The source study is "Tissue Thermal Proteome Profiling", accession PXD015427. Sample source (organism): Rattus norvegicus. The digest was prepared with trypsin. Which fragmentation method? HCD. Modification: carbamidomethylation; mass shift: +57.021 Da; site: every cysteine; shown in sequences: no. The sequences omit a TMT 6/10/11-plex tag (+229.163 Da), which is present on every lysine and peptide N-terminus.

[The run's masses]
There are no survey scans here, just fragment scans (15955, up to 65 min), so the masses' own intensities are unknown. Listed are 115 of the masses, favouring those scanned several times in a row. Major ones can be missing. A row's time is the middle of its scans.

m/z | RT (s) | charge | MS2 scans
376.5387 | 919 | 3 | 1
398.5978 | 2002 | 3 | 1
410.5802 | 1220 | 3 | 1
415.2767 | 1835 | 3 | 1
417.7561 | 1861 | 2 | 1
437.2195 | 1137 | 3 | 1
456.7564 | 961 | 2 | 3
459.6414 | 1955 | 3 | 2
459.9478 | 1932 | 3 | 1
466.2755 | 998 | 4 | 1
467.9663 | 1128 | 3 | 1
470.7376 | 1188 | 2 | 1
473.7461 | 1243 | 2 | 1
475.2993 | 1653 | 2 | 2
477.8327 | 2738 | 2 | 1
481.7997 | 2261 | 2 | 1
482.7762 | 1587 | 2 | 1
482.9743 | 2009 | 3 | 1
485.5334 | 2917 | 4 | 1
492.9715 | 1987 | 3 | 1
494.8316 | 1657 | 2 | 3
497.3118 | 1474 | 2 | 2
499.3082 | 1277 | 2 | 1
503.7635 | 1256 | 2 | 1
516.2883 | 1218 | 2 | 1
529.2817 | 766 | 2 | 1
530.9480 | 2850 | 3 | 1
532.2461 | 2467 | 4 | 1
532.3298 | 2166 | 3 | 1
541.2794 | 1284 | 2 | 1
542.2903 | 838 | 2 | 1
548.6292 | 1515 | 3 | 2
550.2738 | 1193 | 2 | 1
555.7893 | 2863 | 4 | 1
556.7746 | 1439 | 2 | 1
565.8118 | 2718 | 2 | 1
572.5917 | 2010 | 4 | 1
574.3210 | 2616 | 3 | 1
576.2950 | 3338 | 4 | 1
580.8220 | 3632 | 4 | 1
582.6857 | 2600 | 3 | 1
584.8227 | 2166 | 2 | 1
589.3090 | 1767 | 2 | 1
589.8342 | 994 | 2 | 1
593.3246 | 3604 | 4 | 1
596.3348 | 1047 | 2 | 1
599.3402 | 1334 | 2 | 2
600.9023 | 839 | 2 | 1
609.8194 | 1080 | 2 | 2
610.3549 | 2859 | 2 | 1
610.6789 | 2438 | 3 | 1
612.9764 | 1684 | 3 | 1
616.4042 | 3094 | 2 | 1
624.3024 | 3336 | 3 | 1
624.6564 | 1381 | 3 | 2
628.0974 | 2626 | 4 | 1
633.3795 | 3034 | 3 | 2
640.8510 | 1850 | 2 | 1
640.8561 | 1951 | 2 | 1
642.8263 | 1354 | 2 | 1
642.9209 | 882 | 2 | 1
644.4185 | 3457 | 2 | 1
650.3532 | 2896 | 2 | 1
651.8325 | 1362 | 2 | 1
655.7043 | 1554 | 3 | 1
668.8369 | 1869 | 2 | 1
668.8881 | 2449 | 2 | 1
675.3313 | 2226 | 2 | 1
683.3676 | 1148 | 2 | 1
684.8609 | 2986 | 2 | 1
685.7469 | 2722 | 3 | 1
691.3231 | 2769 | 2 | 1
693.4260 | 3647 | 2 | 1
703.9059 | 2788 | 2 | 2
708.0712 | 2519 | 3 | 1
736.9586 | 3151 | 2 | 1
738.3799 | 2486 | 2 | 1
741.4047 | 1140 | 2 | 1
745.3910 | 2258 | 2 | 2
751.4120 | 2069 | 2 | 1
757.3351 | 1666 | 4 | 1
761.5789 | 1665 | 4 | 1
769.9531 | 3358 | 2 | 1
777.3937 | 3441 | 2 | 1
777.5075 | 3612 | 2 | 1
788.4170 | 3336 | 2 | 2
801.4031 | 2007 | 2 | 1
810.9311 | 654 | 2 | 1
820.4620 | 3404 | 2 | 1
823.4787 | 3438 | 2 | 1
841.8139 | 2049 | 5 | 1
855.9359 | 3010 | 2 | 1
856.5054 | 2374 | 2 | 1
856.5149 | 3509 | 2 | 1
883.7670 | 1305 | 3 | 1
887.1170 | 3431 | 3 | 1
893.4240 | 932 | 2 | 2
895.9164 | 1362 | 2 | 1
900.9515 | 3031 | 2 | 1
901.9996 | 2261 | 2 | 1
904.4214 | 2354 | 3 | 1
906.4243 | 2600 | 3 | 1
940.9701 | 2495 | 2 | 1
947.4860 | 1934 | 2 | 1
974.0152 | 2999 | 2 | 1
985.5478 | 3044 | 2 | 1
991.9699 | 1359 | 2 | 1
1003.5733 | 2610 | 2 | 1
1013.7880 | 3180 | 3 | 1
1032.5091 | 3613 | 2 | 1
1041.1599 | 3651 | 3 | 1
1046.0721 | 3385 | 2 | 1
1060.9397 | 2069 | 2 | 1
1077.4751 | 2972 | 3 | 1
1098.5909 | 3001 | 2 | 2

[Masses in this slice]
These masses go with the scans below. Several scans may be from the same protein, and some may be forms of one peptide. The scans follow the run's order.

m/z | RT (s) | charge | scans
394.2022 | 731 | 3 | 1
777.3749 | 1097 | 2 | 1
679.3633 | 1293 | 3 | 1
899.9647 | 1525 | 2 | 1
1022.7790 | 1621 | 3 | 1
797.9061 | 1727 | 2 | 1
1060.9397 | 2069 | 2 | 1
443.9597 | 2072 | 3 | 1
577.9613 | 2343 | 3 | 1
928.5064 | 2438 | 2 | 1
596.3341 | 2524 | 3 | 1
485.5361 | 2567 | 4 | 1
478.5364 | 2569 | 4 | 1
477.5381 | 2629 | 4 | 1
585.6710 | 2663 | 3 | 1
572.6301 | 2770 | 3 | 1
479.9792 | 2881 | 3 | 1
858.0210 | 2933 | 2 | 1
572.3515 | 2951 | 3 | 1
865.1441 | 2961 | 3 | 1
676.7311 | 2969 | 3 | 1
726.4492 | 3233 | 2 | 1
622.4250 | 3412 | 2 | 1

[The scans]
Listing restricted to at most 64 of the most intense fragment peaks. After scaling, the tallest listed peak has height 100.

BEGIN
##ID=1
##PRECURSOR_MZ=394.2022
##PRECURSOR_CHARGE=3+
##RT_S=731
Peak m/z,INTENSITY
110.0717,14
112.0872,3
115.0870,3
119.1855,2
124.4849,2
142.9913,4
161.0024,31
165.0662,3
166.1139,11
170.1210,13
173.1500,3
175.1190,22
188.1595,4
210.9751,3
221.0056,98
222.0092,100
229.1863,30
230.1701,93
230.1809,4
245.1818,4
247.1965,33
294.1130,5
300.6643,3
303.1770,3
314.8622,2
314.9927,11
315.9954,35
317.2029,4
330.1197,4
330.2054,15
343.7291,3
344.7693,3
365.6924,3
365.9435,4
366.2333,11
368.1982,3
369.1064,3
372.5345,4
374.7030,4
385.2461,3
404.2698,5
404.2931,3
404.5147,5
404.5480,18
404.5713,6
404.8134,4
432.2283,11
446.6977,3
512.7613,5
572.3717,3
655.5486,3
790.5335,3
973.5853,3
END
Candidate: unknown

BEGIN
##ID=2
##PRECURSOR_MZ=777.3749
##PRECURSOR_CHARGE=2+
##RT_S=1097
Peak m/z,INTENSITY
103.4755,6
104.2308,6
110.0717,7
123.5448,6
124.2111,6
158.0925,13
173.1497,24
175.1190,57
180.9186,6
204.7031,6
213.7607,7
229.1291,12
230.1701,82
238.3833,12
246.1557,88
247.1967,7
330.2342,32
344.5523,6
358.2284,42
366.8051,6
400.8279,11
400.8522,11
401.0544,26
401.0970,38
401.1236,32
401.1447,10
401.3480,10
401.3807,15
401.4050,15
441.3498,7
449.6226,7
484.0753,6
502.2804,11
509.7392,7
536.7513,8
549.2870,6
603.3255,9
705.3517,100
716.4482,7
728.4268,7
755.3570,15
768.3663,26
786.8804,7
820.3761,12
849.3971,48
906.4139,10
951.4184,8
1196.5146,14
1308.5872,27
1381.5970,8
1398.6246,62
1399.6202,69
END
Candidate: QGSTMDGTTAEAR 99%
What each peak is: 158.0925 y1-17 | 175.1190 y1 | 229.1291 y2-17 | 230.1701 tag ion | 246.1557 y2 | 330.2342 a1 | 358.2284 b1 | 502.2804 b3 | 603.3255 b4 | 705.3517 y7 | 768.3663 parent-18(2+) | 820.3761 y8 | 849.3971 b6 | 906.4139 b7 | 951.4184 y9 | 1196.5146 y12 | 1308.5872 b11

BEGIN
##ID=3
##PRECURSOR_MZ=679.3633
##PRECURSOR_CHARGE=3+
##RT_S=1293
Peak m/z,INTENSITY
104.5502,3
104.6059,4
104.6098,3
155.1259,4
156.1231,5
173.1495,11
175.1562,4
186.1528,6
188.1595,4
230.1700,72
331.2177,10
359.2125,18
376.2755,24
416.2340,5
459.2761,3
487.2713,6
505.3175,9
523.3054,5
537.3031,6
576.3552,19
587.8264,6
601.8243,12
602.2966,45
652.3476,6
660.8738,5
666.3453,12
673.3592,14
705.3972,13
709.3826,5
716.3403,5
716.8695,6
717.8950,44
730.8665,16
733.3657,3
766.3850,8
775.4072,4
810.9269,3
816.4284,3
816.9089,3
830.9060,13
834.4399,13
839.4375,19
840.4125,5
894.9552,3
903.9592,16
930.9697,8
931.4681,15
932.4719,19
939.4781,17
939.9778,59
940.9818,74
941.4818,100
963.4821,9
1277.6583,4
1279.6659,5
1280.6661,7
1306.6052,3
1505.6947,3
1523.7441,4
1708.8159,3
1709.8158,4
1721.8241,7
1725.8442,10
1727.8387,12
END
Candidate: EGADNKEEEAEK 99%
What each peak is: 230.1700 tag ion | 331.2177 a1 | 359.2125 b1 | 376.2755 y1 | 416.2340 b2 | 459.2761 a3 | 487.2713 b3 | 505.3175 y2 | 537.3031 b6(2+) | 576.3552 y3 | 601.8243 b7(2+) | 602.2966 b4 | 660.8738 y7(2+) | 666.3453 b8(2+) | 673.3592 parent-18(3+) | 705.3972 y4 | 709.3826 y8-17(2+) | 716.3403 b5 | 717.8950 y8(2+) | 730.8665 b9(2+) | 766.3850 b10(2+) | 775.4072 y9(2+) | 810.9269 y10(2+) | 816.4284 y5-18 | 830.9060 b11(2+) | 834.4399 y5 | 839.4375 y11(2+) | 963.4821 y6

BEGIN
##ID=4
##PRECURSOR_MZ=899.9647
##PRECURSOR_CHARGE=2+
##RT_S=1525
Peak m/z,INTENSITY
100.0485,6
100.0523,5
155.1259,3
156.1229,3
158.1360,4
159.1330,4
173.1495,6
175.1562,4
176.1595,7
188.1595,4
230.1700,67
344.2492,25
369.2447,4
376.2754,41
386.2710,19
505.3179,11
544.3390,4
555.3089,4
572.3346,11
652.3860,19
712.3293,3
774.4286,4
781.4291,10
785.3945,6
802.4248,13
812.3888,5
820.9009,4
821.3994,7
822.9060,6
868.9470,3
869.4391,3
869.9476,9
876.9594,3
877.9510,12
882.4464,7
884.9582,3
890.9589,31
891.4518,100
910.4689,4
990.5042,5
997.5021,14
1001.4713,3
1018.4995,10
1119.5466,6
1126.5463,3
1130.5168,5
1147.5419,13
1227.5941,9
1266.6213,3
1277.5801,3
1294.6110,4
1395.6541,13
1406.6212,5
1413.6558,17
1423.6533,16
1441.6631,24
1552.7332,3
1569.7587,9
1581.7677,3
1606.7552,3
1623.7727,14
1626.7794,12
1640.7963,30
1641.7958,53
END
Candidate: RGETESEEFEK 99%
What each peak is: 230.1700 tag ion | 376.2754 y1 | 386.2710 b1 | 505.3179 y2 | 544.3390 a3 | 555.3089 b3-17 | 572.3346 b3 | 652.3860 y3 | 712.3293 b10(2+) | 774.4286 a5 | 781.4291 y4 | 785.3945 b5-17 | 802.4248 b5 | 890.9589 parent-18(2+) | 891.4518 parent-17(2+) | 910.4689 y5 | 990.5042 a7 | 997.5021 y6 | 1001.4713 b7-17 | 1018.4995 b7 | 1119.5466 a8 | 1126.5463 y7 | 1130.5168 b8-17 | 1147.5419 b8 | 1227.5941 y8 | 1266.6213 a9 | 1277.5801 b9-17 | 1294.6110 b9 | 1395.6541 y10-18 | 1406.6212 b10-17 | 1413.6558 y10 | 1423.6533 b10

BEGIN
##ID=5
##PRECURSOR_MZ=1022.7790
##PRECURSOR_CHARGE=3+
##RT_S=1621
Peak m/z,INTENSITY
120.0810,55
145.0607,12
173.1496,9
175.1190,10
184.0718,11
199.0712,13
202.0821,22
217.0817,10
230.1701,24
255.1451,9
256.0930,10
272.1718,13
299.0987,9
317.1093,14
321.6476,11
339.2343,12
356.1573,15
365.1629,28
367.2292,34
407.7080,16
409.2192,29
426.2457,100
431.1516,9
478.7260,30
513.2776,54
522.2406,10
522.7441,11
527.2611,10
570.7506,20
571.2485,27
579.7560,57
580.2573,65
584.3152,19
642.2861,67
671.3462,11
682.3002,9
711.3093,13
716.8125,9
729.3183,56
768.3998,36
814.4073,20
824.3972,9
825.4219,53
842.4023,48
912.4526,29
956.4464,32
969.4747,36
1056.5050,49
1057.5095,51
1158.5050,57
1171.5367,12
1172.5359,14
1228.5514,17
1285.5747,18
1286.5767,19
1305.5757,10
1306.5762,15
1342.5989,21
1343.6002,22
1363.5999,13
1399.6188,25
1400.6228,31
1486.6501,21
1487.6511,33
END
Candidate: HCDSINSDFGSESGGGGDSGSGPSASPGPR as its M+2 isotope 99%
What each peak is: 120.0810 Imm-F | 145.0607 int(GS) | 175.1190 y1 | 184.0718 int(NS-18) | 199.0712 int(SE-18) | 202.0821 int(NS) | 217.0817 int(SE) | 230.1701 tag ion | 255.1451 y2-17 | 272.1718 y2 | 299.0987 int(NSD-18) | 317.1093 int(NSD) | 321.6476 b3(2+) | 339.2343 a1 | 356.1573 b4-18(2+) | 365.1629 b4(2+) | 367.2292 b1 | 409.2192 y4-17 | 426.2457 y4 | 478.7260 b6(2+) | 513.2776 y5 | 522.2406 b7(2+) | 522.7441 b7(2+) isotope | 527.2611 b2 | 570.7506 b8-18(2+) | 571.2485 b8-17(2+) | 579.7560 b8(2+) | 580.2573 b8(2+) isotope | 584.3152 y6 | 642.2861 b3 | 671.3462 y7 | 711.3093 b4-18 | 729.3183 b4 | 768.3998 y8 | 814.4073 a5 | 824.3972 b5-18 | 825.4219 y9 | 842.4023 b5 | 912.4526 y10 | 956.4464 b6 | 969.4747 y11 | 1056.5050 y12 | 1057.5095 y12 isotope | 1158.5050 b8 | 1171.5367 y13 | 1172.5359 y13 isotope | 1228.5514 y14 | 1285.5747 y15 | 1286.5767 y15 isotope | 1305.5757 b9 | 1306.5762 b9 isotope | 1342.5989 y16 | 1343.6002 y16 isotope | 1399.6188 y17 | 1400.6228 y17 isotope | 1486.6501 y18 | 1487.6511 y18 isotope

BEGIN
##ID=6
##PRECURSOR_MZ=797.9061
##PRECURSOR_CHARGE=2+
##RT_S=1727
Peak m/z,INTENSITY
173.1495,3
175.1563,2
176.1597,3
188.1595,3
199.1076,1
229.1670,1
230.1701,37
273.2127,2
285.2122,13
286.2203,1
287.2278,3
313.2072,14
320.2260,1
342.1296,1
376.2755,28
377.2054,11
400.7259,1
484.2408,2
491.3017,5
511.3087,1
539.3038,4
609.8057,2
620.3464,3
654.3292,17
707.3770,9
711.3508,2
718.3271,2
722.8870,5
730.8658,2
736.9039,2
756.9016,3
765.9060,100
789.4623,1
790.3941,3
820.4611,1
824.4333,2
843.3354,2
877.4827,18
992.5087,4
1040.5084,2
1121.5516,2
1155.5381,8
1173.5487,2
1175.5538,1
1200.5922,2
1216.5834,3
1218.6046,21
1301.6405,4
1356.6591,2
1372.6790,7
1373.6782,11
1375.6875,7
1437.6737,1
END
Candidate: M(ox)PEDGLSEDK 99%
What each peak is: 230.1701 tag ion | 342.1296 int(PED) | 376.2755 y1 | 377.2054 b1 | 491.3017 y2 | 539.3038 b3-64 | 609.8057 y9(2+) | 620.3464 y3 | 654.3292 b4-64 | 707.3770 y4 | 711.3508 b5-64 | 718.3271 b4 | 765.9060 parent-64(2+) | 820.4611 y5 | 824.4333 b6-64 | 877.4827 y6 | 992.5087 y7 | 1040.5084 b8-64 | 1121.5516 y8 | 1155.5381 b9-64 | 1200.5922 y9-18 | 1218.6046 y9

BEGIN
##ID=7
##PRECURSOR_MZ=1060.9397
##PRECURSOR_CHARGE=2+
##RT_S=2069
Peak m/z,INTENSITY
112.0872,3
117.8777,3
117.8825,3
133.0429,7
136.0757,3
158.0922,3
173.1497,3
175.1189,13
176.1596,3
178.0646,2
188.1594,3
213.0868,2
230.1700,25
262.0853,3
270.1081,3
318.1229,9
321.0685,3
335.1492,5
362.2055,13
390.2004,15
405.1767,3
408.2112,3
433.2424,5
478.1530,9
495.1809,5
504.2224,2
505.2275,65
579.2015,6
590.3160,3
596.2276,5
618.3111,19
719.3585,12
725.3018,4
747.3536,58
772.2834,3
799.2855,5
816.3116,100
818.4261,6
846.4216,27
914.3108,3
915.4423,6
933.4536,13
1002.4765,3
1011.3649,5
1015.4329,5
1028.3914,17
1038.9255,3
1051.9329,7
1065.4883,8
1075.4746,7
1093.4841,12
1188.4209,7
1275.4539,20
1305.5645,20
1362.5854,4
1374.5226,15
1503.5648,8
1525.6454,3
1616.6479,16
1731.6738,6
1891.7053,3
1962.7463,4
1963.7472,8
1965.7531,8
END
Candidate: CDLEVSCPDGYTCCR 99%
What each peak is: 112.0872 Imm-R-17 | 133.0429 Imm-C(cam) | 136.0757 Imm-Y | 158.0922 y1-17 | 175.1189 y1 | 213.0868 int(PD) | 230.1700 tag ion | 262.0853 int(TC) | 270.1081 int(PDG) | 318.1229 y2-17 | 321.0685 int(CC) | 335.1492 y2 | 362.2055 a1 | 390.2004 b1 | 478.1530 y3-17 | 495.1809 y3 | 505.2275 b2 | 579.2015 y4-17 | 590.3160 a3 | 596.2276 y4 | 618.3111 b3 | 719.3585 a4 | 747.3536 b4 | 799.2855 y6-17 | 816.3116 y6 | 818.4261 a5 | 846.4216 b5 | 914.3108 y7-17 | 915.4423 b6-18 | 933.4536 b6 | 1011.3649 y8-17 | 1028.3914 y8 | 1051.9329 parent-18(2+) | 1065.4883 a7 | 1075.4746 b7-18 | 1093.4841 b7 | 1188.4209 y9 | 1275.4539 y10 | 1305.5645 b9 | 1362.5854 b10 | 1374.5226 y11 | 1503.5648 y12 | 1525.6454 b11 | 1616.6479 y13 | 1731.6738 y14

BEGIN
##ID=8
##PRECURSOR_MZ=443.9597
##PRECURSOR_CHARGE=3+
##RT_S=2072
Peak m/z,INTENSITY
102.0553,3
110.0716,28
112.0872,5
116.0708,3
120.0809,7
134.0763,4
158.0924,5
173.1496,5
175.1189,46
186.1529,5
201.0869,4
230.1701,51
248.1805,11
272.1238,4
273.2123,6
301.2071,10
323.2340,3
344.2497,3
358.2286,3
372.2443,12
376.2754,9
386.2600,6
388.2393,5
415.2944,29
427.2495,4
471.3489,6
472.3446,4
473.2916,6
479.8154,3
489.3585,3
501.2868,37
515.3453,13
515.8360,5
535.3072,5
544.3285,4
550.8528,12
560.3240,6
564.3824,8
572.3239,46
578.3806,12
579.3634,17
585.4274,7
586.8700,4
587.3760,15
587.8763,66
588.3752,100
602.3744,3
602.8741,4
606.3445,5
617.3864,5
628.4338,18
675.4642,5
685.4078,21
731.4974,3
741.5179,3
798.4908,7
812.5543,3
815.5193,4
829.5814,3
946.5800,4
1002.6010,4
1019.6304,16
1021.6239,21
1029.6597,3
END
Candidate: AAEAILKR 95%
What each peak is: 102.0553 Imm-E | 112.0872 Imm-R-17 | 158.0924 y1-17 | 175.1189 y1 | 230.1701 tag ion | 272.1238 int(AEA) | 273.2123 a1 | 301.2071 b1 | 323.2340 y3(2+) | 344.2497 a2 | 372.2443 b2 | 415.2944 y5(2+) | 473.2916 a3 | 479.8154 y6(2+) | 501.2868 b3 | 515.3453 y2-17 | 544.3285 a4 | 572.3239 b4 | 578.3806 b7(2+) | 628.4338 y3-17 | 685.4078 b5 | 741.5179 y4-17 | 798.4908 b6 | 812.5543 y5-17 | 829.5814 y5 | 1029.6597 y7

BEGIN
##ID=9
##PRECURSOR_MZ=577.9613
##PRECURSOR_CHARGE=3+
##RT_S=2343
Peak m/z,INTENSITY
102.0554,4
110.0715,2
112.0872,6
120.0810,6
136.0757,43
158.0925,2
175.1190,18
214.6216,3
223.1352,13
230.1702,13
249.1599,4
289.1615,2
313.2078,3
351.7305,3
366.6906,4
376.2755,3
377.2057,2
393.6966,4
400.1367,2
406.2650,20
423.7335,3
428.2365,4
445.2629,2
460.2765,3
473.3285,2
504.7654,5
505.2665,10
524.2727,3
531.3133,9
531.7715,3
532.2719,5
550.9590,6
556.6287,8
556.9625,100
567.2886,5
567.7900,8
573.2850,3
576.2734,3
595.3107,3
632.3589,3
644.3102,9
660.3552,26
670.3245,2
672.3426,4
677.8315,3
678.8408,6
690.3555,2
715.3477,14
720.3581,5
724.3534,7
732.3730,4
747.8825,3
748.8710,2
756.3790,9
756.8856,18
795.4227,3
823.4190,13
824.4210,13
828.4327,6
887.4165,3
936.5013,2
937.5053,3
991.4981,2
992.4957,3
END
Candidate: M(ox)FAEYLASENRR 99%
What each peak is: 102.0554 Imm-E | 112.0872 Imm-R-17 | 120.0810 Imm-F | 136.0757 Imm-Y | 158.0925 y1-17 | 175.1190 y1 | 214.6216 y3-17(2+) | 223.1352 y3(2+) | 230.1702 tag ion | 313.2078 y2-18 | 366.6906 y6(2+) | 377.2057 b1 | 428.2365 y3-17 | 445.2629 y3 | 460.2765 b2-64 | 504.7654 y8(2+) | 524.2727 b2 | 531.3133 b3-64 | 556.6287 parent-64(3+) | 595.3107 b3 | 644.3102 y5-17 | 660.3552 b4-64 | 715.3477 y6-17 | 724.3534 b4 | 732.3730 y6 | 823.4190 b5-64 | 824.4210 b5-64 isotope | 828.4327 y7-17 | 887.4165 b5 | 936.5013 b6-64 | 991.4981 y8-17

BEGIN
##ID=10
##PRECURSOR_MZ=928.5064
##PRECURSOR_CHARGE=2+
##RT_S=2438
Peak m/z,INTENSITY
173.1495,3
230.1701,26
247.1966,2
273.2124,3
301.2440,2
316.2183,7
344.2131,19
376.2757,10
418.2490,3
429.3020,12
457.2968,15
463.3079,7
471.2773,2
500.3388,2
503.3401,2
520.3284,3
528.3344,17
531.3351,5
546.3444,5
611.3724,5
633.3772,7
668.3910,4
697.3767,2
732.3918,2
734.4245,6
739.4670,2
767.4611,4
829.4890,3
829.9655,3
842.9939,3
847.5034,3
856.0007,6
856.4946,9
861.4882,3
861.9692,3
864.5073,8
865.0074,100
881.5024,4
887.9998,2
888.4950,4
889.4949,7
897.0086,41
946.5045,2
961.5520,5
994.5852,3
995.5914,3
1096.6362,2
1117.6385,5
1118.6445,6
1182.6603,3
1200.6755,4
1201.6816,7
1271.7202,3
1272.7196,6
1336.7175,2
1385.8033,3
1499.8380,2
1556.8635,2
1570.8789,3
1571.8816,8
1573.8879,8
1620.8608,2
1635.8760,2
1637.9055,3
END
Candidate: NLAM(ox)GVNLTSM(ox)SK 99%
What each peak is: 230.1701 tag ion | 316.2183 a1 | 344.2131 b1 | 376.2757 y1 | 429.3020 a2 | 457.2968 b2 | 463.3079 y2 | 500.3388 a3 | 528.3344 b3 | 546.3444 y3-64 | 611.3724 b4-64 | 633.3772 y4-64 | 668.3910 b5-64 | 697.3767 y4 | 732.3918 b5 | 734.4245 y5-64 | 767.4611 b6-64 | 847.5034 y6-64 | 881.5024 b7-64 | 961.5520 y7-64 | 994.5852 b8-64 | 995.5914 b8-64 isotope | 1117.6385 y9-64 | 1118.6445 y9-64 isotope | 1182.6603 b10-64

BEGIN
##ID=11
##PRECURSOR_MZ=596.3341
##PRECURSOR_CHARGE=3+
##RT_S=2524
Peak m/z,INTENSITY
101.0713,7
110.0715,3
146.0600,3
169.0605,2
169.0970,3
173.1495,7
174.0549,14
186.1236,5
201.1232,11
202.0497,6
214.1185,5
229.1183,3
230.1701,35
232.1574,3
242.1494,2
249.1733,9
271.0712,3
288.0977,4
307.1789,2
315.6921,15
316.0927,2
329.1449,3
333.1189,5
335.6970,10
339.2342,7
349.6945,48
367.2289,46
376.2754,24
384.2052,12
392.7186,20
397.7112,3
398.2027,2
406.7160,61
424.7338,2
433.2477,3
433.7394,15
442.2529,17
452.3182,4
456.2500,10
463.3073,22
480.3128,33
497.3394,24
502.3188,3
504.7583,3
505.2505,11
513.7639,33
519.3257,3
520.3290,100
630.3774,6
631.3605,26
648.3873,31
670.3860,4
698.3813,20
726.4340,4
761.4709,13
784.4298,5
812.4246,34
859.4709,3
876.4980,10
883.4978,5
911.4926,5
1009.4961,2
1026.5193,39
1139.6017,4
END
Candidate: HLW(diox)NVDLQGSK 90%
What each peak is: 101.0713 Imm-Q | 110.0715 Imm-H | 186.1236 int(NV-28) | 201.1232 int(DL-28) | 214.1185 int(NV) | 229.1183 int(DL) | 230.1701 tag ion | 232.1574 y2(2+) | 242.1494 int(LQ) | 315.6921 y4-18(2+) | 329.1449 int(NVD) | 333.1189 int(W(diox)N) | 339.2342 a1 | 349.6945 b3(2+) | 367.2289 b1 | 376.2754 y1 | 397.7112 b4-18(2+) | 398.2027 b4-17(2+) | 406.7160 b4(2+) | 452.3182 a2 | 456.2500 b5(2+) | 463.3073 y2 | 480.3128 b2 | 502.3188 y3-18 | 504.7583 b6-18(2+) | 505.2505 b6-17(2+) | 513.7639 b6(2+) | 520.3290 y3 | 630.3774 y4-18 | 631.3605 y4-17 | 648.3873 y4 | 670.3860 a3 | 698.3813 b3 | 761.4709 y5 | 784.4298 a4 | 812.4246 b4 | 859.4709 y6-17 | 876.4980 y6 | 883.4978 a5 | 911.4926 b5 | 1009.4961 b6-17 | 1026.5193 b6 | 1139.6017 b7

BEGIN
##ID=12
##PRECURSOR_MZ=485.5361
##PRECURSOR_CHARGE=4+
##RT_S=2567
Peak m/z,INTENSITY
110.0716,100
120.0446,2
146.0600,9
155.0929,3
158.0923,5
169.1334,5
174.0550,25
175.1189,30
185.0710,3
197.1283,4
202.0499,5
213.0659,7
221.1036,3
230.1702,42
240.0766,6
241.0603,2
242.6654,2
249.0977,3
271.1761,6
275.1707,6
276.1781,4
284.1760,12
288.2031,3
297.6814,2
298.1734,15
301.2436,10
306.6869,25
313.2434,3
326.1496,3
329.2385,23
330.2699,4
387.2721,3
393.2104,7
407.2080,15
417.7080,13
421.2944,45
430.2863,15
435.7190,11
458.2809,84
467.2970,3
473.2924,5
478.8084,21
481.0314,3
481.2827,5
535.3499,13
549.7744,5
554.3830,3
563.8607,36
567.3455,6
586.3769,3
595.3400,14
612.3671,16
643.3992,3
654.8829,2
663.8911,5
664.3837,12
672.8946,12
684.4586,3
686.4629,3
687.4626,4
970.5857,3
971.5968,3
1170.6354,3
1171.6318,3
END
Candidate: VEHW(diox)GLDKPVLR 90%
What each peak is: 110.0716 Imm-H | 158.0923 y1-17 | 169.1334 int(PV-28) | 175.1189 y1 | 197.1283 int(PV) | 230.1702 tag ion | 242.6654 y4(2+) | 271.1761 y2-17 | 288.2031 y2 | 298.1734 b3(2+) | 301.2436 a1 | 329.2385 b1 | 387.2721 y3 | 407.2080 b4(2+) | 421.2944 y5(2+) | 430.2863 a2 | 435.7190 b5(2+) | 458.2809 b2 | 467.2970 y4-17 | 473.2924 int(DK) | 478.8084 y6(2+) | 481.0314 parent-18(4+) | 481.2827 parent-17(4+) | 535.3499 y7(2+) | 549.7744 b7(2+) | 554.3830 int(KPV) | 563.8607 y8(2+) | 567.3455 a3 | 586.3769 int(LDK) | 595.3400 b3 | 643.3992 int(GLDK) | 663.8911 y9-18(2+) | 664.3837 y9-17(2+) | 672.8946 y9(2+)

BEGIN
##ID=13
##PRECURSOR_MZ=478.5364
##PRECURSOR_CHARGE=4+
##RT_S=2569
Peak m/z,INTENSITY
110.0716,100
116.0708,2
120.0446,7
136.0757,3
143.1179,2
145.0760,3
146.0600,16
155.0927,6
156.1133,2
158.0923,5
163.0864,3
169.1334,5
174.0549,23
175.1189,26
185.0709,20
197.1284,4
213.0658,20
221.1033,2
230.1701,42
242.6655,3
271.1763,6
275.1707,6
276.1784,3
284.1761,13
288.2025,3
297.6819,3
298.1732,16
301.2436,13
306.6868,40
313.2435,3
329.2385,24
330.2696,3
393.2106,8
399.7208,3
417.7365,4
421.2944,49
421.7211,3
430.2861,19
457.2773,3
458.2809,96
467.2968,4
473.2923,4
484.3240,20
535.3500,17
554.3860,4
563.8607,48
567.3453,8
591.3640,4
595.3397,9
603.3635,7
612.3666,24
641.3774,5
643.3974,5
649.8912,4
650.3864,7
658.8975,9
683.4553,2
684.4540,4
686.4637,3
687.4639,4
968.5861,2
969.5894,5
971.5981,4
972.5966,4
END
Against scan 12, the neutral mass is about 28.00 Da lighter. Shared peaks include that scan's b3, b3(2+), y1, y2, y4(2+), y5(2+), y7(2+) and y8(2+). Shifted by that mass, divided by the ion's charge: that scan's b4(2+) to 393.2106, b5(2+) to 421.7211, y9(2+) to 658.8975.
Candidate: VEHW(kyn)GLDKPVLR 90%
What each peak is: 110.0716 Imm-H | 158.0923 y1-17 | 169.1334 int(PV-28) | 175.1189 y1 | 197.1284 int(PV) | 230.1701 tag ion | 242.6655 y4(2+) | 271.1763 y2-17 | 288.2025 y2 | 298.1732 b3(2+) | 301.2436 a1 | 329.2385 b1 | 393.2106 b4(2+) | 421.2944 y5(2+) | 421.7211 b5(2+) | 430.2861 a2 | 458.2809 b2 | 467.2968 y4-17 | 473.2923 int(DK) | 484.3240 y4 | 535.3500 y7(2+) | 554.3860 int(KPV) | 563.8607 y8(2+) | 567.3453 a3 | 595.3397 b3 | 643.3974 int(GLDK) | 649.8912 y9-18(2+) | 650.3864 y9-17(2+) | 658.8975 y9(2+)

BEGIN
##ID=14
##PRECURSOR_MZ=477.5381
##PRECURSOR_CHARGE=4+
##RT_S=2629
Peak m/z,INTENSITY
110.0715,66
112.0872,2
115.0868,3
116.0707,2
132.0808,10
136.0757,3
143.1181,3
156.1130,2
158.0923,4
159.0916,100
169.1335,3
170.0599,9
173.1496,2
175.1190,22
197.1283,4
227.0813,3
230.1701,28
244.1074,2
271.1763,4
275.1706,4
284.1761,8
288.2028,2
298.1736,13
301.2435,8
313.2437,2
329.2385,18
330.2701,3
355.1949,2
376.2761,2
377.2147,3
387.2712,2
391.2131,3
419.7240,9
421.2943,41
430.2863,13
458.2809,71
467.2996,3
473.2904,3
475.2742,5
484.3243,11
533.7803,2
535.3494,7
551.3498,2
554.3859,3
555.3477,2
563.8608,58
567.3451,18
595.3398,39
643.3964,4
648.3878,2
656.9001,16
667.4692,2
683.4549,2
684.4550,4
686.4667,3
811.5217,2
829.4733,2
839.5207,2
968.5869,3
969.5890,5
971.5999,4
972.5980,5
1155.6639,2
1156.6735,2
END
Compared with scan 13, the neutral mass is about 3.99 Da lighter. Shared peaks include that scan's b3, b3(2+), y1, y2, y4, y5(2+), y7(2+) and y8(2+). Moved by the same mass, divided by the ion's charge: that scan's b4(2+) to 391.2131, b5(2+) to 419.7240, y9(2+) to 656.9001.
Candidate: VEHWGLDKPVLR 99%
What each peak is: 110.0715 Imm-H | 112.0872 Imm-R-17 | 158.0923 y1-17 | 159.0916 Imm-W | 169.1335 int(PV-28) | 175.1190 y1 | 197.1283 int(PV) | 230.1701 tag ion | 244.1074 int(WG) | 271.1763 y2-17 | 288.2028 y2 | 298.1736 b3(2+) | 301.2435 a1 | 329.2385 b1 | 387.2712 y3 | 391.2131 b4(2+) | 419.7240 b5(2+) | 421.2943 y5(2+) | 430.2863 a2 | 458.2809 b2 | 467.2996 y4-17 | 473.2904 int(DK) | 475.2742 b8(3+) | 484.3243 y4 | 533.7803 b7(2+) | 535.3494 y7(2+) | 554.3859 int(KPV) | 555.3477 y8-17(2+) | 563.8608 y8(2+) | 567.3451 a3 | 595.3398 b3 | 643.3964 int(GLDK) | 648.3878 y9-17(2+) | 656.9001 y9(2+) | 667.4692 int(KPVL)

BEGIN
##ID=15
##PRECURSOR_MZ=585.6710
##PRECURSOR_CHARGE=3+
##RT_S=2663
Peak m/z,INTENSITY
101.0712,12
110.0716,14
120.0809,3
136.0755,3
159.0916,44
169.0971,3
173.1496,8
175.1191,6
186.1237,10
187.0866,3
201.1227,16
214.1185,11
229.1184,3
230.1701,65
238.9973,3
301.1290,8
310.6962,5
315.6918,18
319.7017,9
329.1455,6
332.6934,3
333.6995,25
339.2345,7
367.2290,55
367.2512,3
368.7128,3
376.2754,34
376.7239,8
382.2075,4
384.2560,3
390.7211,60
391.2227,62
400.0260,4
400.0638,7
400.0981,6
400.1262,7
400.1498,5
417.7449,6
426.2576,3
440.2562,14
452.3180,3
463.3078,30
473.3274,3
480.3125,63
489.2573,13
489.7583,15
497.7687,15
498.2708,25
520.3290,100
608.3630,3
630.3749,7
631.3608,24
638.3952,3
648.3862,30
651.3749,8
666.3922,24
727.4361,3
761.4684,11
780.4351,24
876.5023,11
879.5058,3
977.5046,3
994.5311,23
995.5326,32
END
Against scan 11, the neutral mass is about 31.99 Da lighter. Recurring here: that scan's b1, b2, y1, y2, y3, y4, y5 and y6. Shifted by that mass, divided by the ion's charge: that scan's b3 to 666.3922, b3(2+) to 333.6995, b4 to 780.4351, b4(2+) to 390.7211, b5 to 879.5058.
Candidate: HLWNVDLQGSK 99%
What each peak is: 101.0712 Imm-Q | 110.0716 Imm-H | 159.0916 Imm-W | 186.1237 int(NV-28) | 201.1227 int(DL-28) | 214.1185 int(NV) | 229.1184 int(DL) | 230.1701 tag ion | 301.1290 int(WN) | 315.6918 y4-18(2+) | 329.1455 int(NVD) | 333.6995 b3(2+) | 339.2345 a1 | 367.2290 b1 | 376.2754 y1 | 382.2075 b4-17(2+) | 390.7211 b4(2+) | 440.2562 b5(2+) | 452.3180 a2 | 463.3078 y2 | 480.3125 b2 | 489.2573 b6-17(2+) | 489.7583 b6-17(2+) isotope | 497.7687 b6(2+) | 520.3290 y3 | 630.3749 y4-18 | 631.3608 y4-17 | 638.3952 a3 | 648.3862 y4 | 666.3922 b3 | 761.4684 y5 | 780.4351 b4 | 876.5023 y6 | 879.5058 b5 | 977.5046 b6-17 | 994.5311 b6

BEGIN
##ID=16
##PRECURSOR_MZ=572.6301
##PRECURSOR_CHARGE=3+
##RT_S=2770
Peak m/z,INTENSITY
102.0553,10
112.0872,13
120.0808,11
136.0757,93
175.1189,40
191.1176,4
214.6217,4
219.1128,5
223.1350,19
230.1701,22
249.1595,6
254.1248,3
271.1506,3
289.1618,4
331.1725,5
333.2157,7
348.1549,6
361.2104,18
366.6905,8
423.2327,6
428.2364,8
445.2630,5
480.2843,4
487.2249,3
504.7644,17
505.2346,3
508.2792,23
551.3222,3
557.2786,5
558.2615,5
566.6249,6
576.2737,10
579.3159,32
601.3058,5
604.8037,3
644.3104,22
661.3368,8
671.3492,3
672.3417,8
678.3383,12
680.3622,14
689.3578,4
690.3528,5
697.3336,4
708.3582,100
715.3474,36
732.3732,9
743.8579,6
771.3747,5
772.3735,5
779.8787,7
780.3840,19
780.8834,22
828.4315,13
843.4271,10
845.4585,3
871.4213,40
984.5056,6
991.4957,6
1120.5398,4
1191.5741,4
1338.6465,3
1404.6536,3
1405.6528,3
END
Relative to scan 9, this peptide measures about 15.99 Da lighter. The peaks in common include that scan's y1, y3, y3(2+), y6, y6(2+) and y8(2+). Shifted by that mass: that scan's b1 to 361.2104, b2 to 508.2792, b3 to 579.3159, b4 to 708.3582, b5 to 871.4213.
Candidate: MFAEYLASENRR 99%
What each peak is: 102.0553 Imm-E | 112.0872 Imm-R-17 | 120.0808 Imm-F | 136.0757 Imm-Y | 175.1189 y1 | 191.1176 int(FA-28) | 214.6217 y3-17(2+) | 219.1128 int(FA) | 223.1350 y3(2+) | 230.1701 tag ion | 271.1506 int(NR) | 331.1725 y5(2+) | 333.2157 a1 | 348.1549 int(FAE) | 361.2104 b1 | 366.6905 y6(2+) | 423.2327 y7(2+) | 428.2364 y3-17 | 445.2630 y3 | 480.2843 a2 | 487.2249 int(SENR) | 504.7644 y8(2+) | 508.2792 b2 | 551.3222 a3 | 557.2786 y4-17 | 566.6249 parent-18(3+) | 579.3159 b3 | 604.8037 y10(2+) | 644.3104 y5-17 | 661.3368 y5 | 678.3383 y11(2+) | 680.3622 a4 | 690.3528 b4-18 | 708.3582 b4 | 715.3474 y6-17 | 732.3732 y6 | 828.4315 y7-17 | 843.4271 a5 | 845.4585 y7 | 871.4213 b5 | 984.5056 b6 | 991.4957 y8-17 | 1120.5398 y9-17 | 1191.5741 y10-17 | 1338.6465 y11-17

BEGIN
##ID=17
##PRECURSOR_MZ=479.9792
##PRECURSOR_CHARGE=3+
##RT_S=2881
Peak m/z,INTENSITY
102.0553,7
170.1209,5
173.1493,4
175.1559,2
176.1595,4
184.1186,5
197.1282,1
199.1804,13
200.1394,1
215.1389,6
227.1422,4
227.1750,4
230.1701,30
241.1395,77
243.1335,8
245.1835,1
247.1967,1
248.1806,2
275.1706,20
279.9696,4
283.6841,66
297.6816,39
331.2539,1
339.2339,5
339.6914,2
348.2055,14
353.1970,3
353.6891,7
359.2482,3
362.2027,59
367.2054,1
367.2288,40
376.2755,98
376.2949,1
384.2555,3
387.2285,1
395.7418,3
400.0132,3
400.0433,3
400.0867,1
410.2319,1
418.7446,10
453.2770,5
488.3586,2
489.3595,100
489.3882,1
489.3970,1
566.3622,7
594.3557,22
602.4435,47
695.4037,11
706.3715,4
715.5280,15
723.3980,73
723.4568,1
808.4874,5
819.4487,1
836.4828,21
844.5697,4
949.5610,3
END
Candidate: HNLELLIK 99%
What each peak is: 102.0553 Imm-E | 184.1186 b1(2+) | 199.1804 int(LL-28) | 215.1389 int(LE-28) | 227.1750 int(LL) | 230.1701 tag ion | 241.1395 b2(2+) | 243.1335 int(LE) | 245.1835 y2(2+) | 297.6816 b3(2+) | 339.2339 a1 | 353.1970 b4-18(2+) | 353.6891 b4-17(2+) | 359.2482 y1-17 | 362.2027 b4(2+) | 367.2288 b1 | 376.2755 y1 | 410.2319 b5-17(2+) | 418.7446 b5(2+) | 453.2770 a2 | 489.3595 y2 | 566.3622 a3 | 594.3557 b3 | 602.4435 y3 | 695.4037 a4 | 706.3715 b4-17 | 715.5280 y4 | 723.3980 b4 | 808.4874 a5 | 819.4487 b5-17 | 836.4828 b5 | 844.5697 y5 | 949.5610 b6

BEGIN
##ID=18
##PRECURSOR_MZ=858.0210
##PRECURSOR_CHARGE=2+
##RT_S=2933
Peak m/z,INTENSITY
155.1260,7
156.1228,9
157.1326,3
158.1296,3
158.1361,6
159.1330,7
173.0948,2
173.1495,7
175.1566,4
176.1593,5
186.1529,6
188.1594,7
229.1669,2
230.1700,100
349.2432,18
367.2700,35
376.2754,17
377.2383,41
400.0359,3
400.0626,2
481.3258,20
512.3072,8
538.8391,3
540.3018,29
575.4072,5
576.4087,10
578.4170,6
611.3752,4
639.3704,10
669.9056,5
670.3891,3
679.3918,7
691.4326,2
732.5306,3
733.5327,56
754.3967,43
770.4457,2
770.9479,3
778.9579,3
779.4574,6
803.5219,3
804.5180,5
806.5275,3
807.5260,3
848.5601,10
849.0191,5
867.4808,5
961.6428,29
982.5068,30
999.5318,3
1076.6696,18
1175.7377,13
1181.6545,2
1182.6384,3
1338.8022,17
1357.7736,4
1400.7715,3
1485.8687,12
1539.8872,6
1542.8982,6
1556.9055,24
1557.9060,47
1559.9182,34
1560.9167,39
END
Candidate: FYVDLDKK 99%
What each peak is: 230.1700 tag ion | 349.2432 a1 | 376.2754 y1 | 377.2383 b1 | 481.3258 y4(2+) | 512.3072 a2 | 538.8391 y5(2+) | 540.3018 b2 | 611.3752 a3 | 639.3704 b3 | 669.9056 y7(2+) | 670.3891 b7(2+) | 733.5327 y2 | 754.3967 b4 | 848.5601 y3 | 849.0191 parent-18(2+) | 867.4808 b5 | 961.6428 y4 | 982.5068 b6 | 1076.6696 y5 | 1175.7377 y6 | 1338.8022 y7

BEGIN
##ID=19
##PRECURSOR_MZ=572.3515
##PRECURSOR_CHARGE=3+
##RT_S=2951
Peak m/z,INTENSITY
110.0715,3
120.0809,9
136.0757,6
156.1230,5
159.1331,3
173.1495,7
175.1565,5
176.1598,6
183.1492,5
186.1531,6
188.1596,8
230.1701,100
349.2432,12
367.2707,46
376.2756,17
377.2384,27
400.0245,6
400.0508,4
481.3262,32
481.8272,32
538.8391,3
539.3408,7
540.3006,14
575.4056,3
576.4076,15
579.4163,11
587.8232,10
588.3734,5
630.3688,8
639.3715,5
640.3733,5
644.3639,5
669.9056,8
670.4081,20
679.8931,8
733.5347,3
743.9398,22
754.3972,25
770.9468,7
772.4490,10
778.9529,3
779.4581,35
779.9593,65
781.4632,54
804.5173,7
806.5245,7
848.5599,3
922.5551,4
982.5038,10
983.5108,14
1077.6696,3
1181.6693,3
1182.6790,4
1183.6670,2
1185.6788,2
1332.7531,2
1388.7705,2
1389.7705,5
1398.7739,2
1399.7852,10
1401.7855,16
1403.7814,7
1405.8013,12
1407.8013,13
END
The same neutral mass as scan 18, in a different charge state and at about the same time. The peaks in common include that scan's b4, b6, y1, y2, y3, y4(2+), y5(2+) and y7(2+).
Candidate: FYVDLDKK 99%
What each peak is: 120.0809 Imm-F | 136.0757 Imm-Y | 230.1701 tag ion | 349.2432 a1 | 367.2707 y2(2+) | 376.2756 y1 | 377.2384 b1 | 481.3262 y4(2+) | 481.8272 y4(2+) isotope | 538.8391 y5(2+) | 540.3006 b2 | 588.3734 y6(2+) | 639.3715 b3 | 669.9056 y7(2+) | 733.5347 y2 | 754.3972 b4 | 848.5599 y3 | 982.5038 b6

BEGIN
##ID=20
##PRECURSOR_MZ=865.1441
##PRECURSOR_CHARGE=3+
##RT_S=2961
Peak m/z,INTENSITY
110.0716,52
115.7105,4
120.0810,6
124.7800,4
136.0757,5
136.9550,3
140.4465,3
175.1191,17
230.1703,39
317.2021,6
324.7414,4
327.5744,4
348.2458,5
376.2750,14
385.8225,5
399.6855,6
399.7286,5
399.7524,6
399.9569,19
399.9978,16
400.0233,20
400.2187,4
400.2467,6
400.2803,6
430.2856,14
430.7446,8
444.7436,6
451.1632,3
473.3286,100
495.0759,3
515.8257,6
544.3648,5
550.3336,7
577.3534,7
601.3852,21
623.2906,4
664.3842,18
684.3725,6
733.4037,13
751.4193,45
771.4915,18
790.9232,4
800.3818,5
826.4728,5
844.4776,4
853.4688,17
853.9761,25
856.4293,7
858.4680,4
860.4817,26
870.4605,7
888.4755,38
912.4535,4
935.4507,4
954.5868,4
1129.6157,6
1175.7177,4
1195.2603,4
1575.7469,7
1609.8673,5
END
Candidate: SLFSSHPPLGGGVGGQDGLGAPK 99%
What each peak is: 110.0716 Imm-H | 120.0810 Imm-F | 230.1703 tag ion | 317.2021 b1 | 376.2750 y1 | 430.2856 b2 | 444.7436 b6(2+) | 473.3286 y2 | 544.3648 y3 | 577.3534 b3 | 601.3852 y4 | 664.3842 b4 | 733.4037 b13(2+) | 751.4193 b5 | 771.4915 y6 | 853.4688 y17(2+) | 853.9761 y17(2+) isotope | 860.4817 a6 | 870.4605 b6-18 | 888.4755 b6

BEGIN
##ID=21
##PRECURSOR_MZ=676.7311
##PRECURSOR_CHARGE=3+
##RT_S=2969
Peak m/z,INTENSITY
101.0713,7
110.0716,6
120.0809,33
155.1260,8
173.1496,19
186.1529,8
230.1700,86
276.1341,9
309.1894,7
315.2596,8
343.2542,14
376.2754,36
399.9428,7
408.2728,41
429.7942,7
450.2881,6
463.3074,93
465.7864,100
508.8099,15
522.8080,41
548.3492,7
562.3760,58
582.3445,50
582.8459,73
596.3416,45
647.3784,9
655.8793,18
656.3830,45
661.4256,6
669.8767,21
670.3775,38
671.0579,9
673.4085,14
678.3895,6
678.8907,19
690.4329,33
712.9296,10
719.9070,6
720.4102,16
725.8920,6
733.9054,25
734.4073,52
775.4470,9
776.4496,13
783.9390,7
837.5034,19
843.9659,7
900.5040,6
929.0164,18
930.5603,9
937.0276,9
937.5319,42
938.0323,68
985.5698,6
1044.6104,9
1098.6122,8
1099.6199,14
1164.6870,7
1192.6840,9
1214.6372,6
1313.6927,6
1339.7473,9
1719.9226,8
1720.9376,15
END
Candidate: LKDDNFFQVSK 99%
What each peak is: 101.0713 Imm-Q | 120.0809 Imm-F | 230.1700 tag ion | 276.1341 int(FQ) | 315.2596 a1 | 343.2542 b1 | 376.2754 y1 | 408.2728 b3(2+) | 463.3074 y2 | 465.7864 b4(2+) | 522.8080 b5(2+) | 562.3760 y3 | 596.3416 b6(2+) | 669.8767 b7(2+) | 671.0579 parent-17(3+) | 673.4085 y4-17 | 690.4329 y4 | 733.9054 b8(2+) | 837.5034 y5 | 930.5603 b4 | 1044.6104 b5 | 1098.6122 y7

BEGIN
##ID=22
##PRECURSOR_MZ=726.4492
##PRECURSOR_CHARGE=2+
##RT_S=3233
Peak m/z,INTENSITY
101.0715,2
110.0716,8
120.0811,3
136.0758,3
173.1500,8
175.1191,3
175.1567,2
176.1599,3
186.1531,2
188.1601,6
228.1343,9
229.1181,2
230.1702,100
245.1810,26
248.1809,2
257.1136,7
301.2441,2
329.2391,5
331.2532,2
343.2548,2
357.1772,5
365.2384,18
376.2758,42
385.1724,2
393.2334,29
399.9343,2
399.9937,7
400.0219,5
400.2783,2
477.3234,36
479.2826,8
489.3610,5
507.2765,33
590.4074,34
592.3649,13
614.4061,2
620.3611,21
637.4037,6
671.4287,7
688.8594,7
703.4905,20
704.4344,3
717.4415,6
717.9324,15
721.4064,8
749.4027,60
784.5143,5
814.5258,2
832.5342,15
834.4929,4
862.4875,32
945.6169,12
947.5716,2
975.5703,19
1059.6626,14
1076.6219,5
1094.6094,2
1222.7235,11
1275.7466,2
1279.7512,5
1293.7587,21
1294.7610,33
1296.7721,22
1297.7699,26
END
Candidate: YNLEILTK 99%
What each peak is: 136.0758 Imm-Y | 228.1343 int(NL) | 230.1702 tag ion | 357.1772 int(NLE) | 365.2384 a1 | 376.2758 y1 | 393.2334 b1 | 477.3234 y2 | 479.2826 a2 | 507.2765 b2 | 590.4074 y3 | 592.3649 a3 | 620.3611 b3 | 703.4905 y4 | 717.4415 parent-18(2+) | 717.9324 parent-17(2+) | 721.4064 a4 | 749.4027 b4 | 814.5258 y5-18 | 832.5342 y5 | 834.4929 a5 | 862.4875 b5 | 945.6169 y6 | 947.5716 a6 | 975.5703 b6 | 1059.6626 y7 | 1076.6219 b7

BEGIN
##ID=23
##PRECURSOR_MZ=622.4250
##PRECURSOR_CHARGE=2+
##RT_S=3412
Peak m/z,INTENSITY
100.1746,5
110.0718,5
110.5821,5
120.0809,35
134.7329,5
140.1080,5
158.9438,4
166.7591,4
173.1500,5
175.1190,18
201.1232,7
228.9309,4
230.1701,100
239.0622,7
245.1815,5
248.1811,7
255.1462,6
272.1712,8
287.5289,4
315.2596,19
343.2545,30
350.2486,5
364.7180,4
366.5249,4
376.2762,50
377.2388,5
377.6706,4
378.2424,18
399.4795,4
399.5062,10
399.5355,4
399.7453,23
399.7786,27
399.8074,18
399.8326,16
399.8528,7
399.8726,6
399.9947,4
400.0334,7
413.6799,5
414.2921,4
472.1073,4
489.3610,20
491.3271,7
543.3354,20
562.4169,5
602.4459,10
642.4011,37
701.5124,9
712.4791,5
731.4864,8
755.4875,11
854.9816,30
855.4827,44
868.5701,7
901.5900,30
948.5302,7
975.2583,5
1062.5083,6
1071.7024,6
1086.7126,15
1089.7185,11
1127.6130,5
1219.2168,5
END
Candidate: LAEVILK 98%
What each peak is: 230.1701 tag ion | 315.2596 a1 | 343.2545 b1 | 376.2762 y1 | 414.2921 b2 | 489.3610 y2 | 543.3354 b3 | 602.4459 y3 | 642.4011 b4 | 701.5124 y4 | 755.4875 b5 | 868.5701 b6 | 901.5900 y6

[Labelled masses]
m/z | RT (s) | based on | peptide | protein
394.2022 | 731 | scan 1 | unassigned | -
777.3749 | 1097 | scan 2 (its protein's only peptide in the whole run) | QGSTMDGTTAEAR | Pdpk1 (rests on one peptide)
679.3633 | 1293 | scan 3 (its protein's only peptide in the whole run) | EGADNKEEEAEK | Pbdc1 (rests on one peptide)
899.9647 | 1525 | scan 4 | RGETESEEFEK | Cald1
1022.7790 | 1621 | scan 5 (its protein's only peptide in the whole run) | HCDSINSDFGSESGGGGDSGSGPSASPGPR as its M+2 isotope | Nek9 (rests on one peptide)
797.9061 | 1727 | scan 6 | M(ox)PEDGLSEDK | Cald1
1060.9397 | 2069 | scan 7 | CDLEVSCPDGYTCCR | Grn
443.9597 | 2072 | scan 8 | AAEAILKR | Ankfy1
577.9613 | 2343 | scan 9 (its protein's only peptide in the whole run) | M(ox)FAEYLASENRR | Cope (rests on one peptide)
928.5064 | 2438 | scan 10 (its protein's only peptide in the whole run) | NLAM(ox)GVNLTSM(ox)SK | Pcna (rests on one peptide)
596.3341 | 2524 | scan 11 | HLW(diox)NVDLQGSK | Asl
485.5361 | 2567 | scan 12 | VEHW(diox)GLDKPVLR | BA1
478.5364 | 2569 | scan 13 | VEHW(kyn)GLDKPVLR | BA1
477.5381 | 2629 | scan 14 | VEHWGLDKPVLR | BA1
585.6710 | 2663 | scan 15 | HLWNVDLQGSK | Asl
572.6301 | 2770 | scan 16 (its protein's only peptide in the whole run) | MFAEYLASENRR | Cope (rests on one peptide)
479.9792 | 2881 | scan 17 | HNLELLIK | BA1
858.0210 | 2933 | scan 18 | FYVDLDKK | BA1
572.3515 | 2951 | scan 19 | FYVDLDKK | BA1
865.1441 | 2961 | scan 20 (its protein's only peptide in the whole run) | SLFSSHPPLGGGVGGQDGLGAPK | Klhl14 (rests on one peptide)
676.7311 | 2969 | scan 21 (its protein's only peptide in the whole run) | LKDDNFFQVSK | Rfk (rests on one peptide)
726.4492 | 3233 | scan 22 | YNLEILTK | a variant or close relative of BA1
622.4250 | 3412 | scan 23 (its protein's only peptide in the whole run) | LAEVILK | Hdac7 (rests on one peptide)

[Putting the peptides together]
- Scans 4 and 6: 2 peptides of Non-muscle caldesmon (Cald1, Q62736). These scans cover residues 282-292 and 361-370 of its 531 residues.
- Scans 12, 13, 14, 17, 18, 19 and 22: 4 peptides of MHC class II antigen (BA1, Q5UT87) or of its close relatives.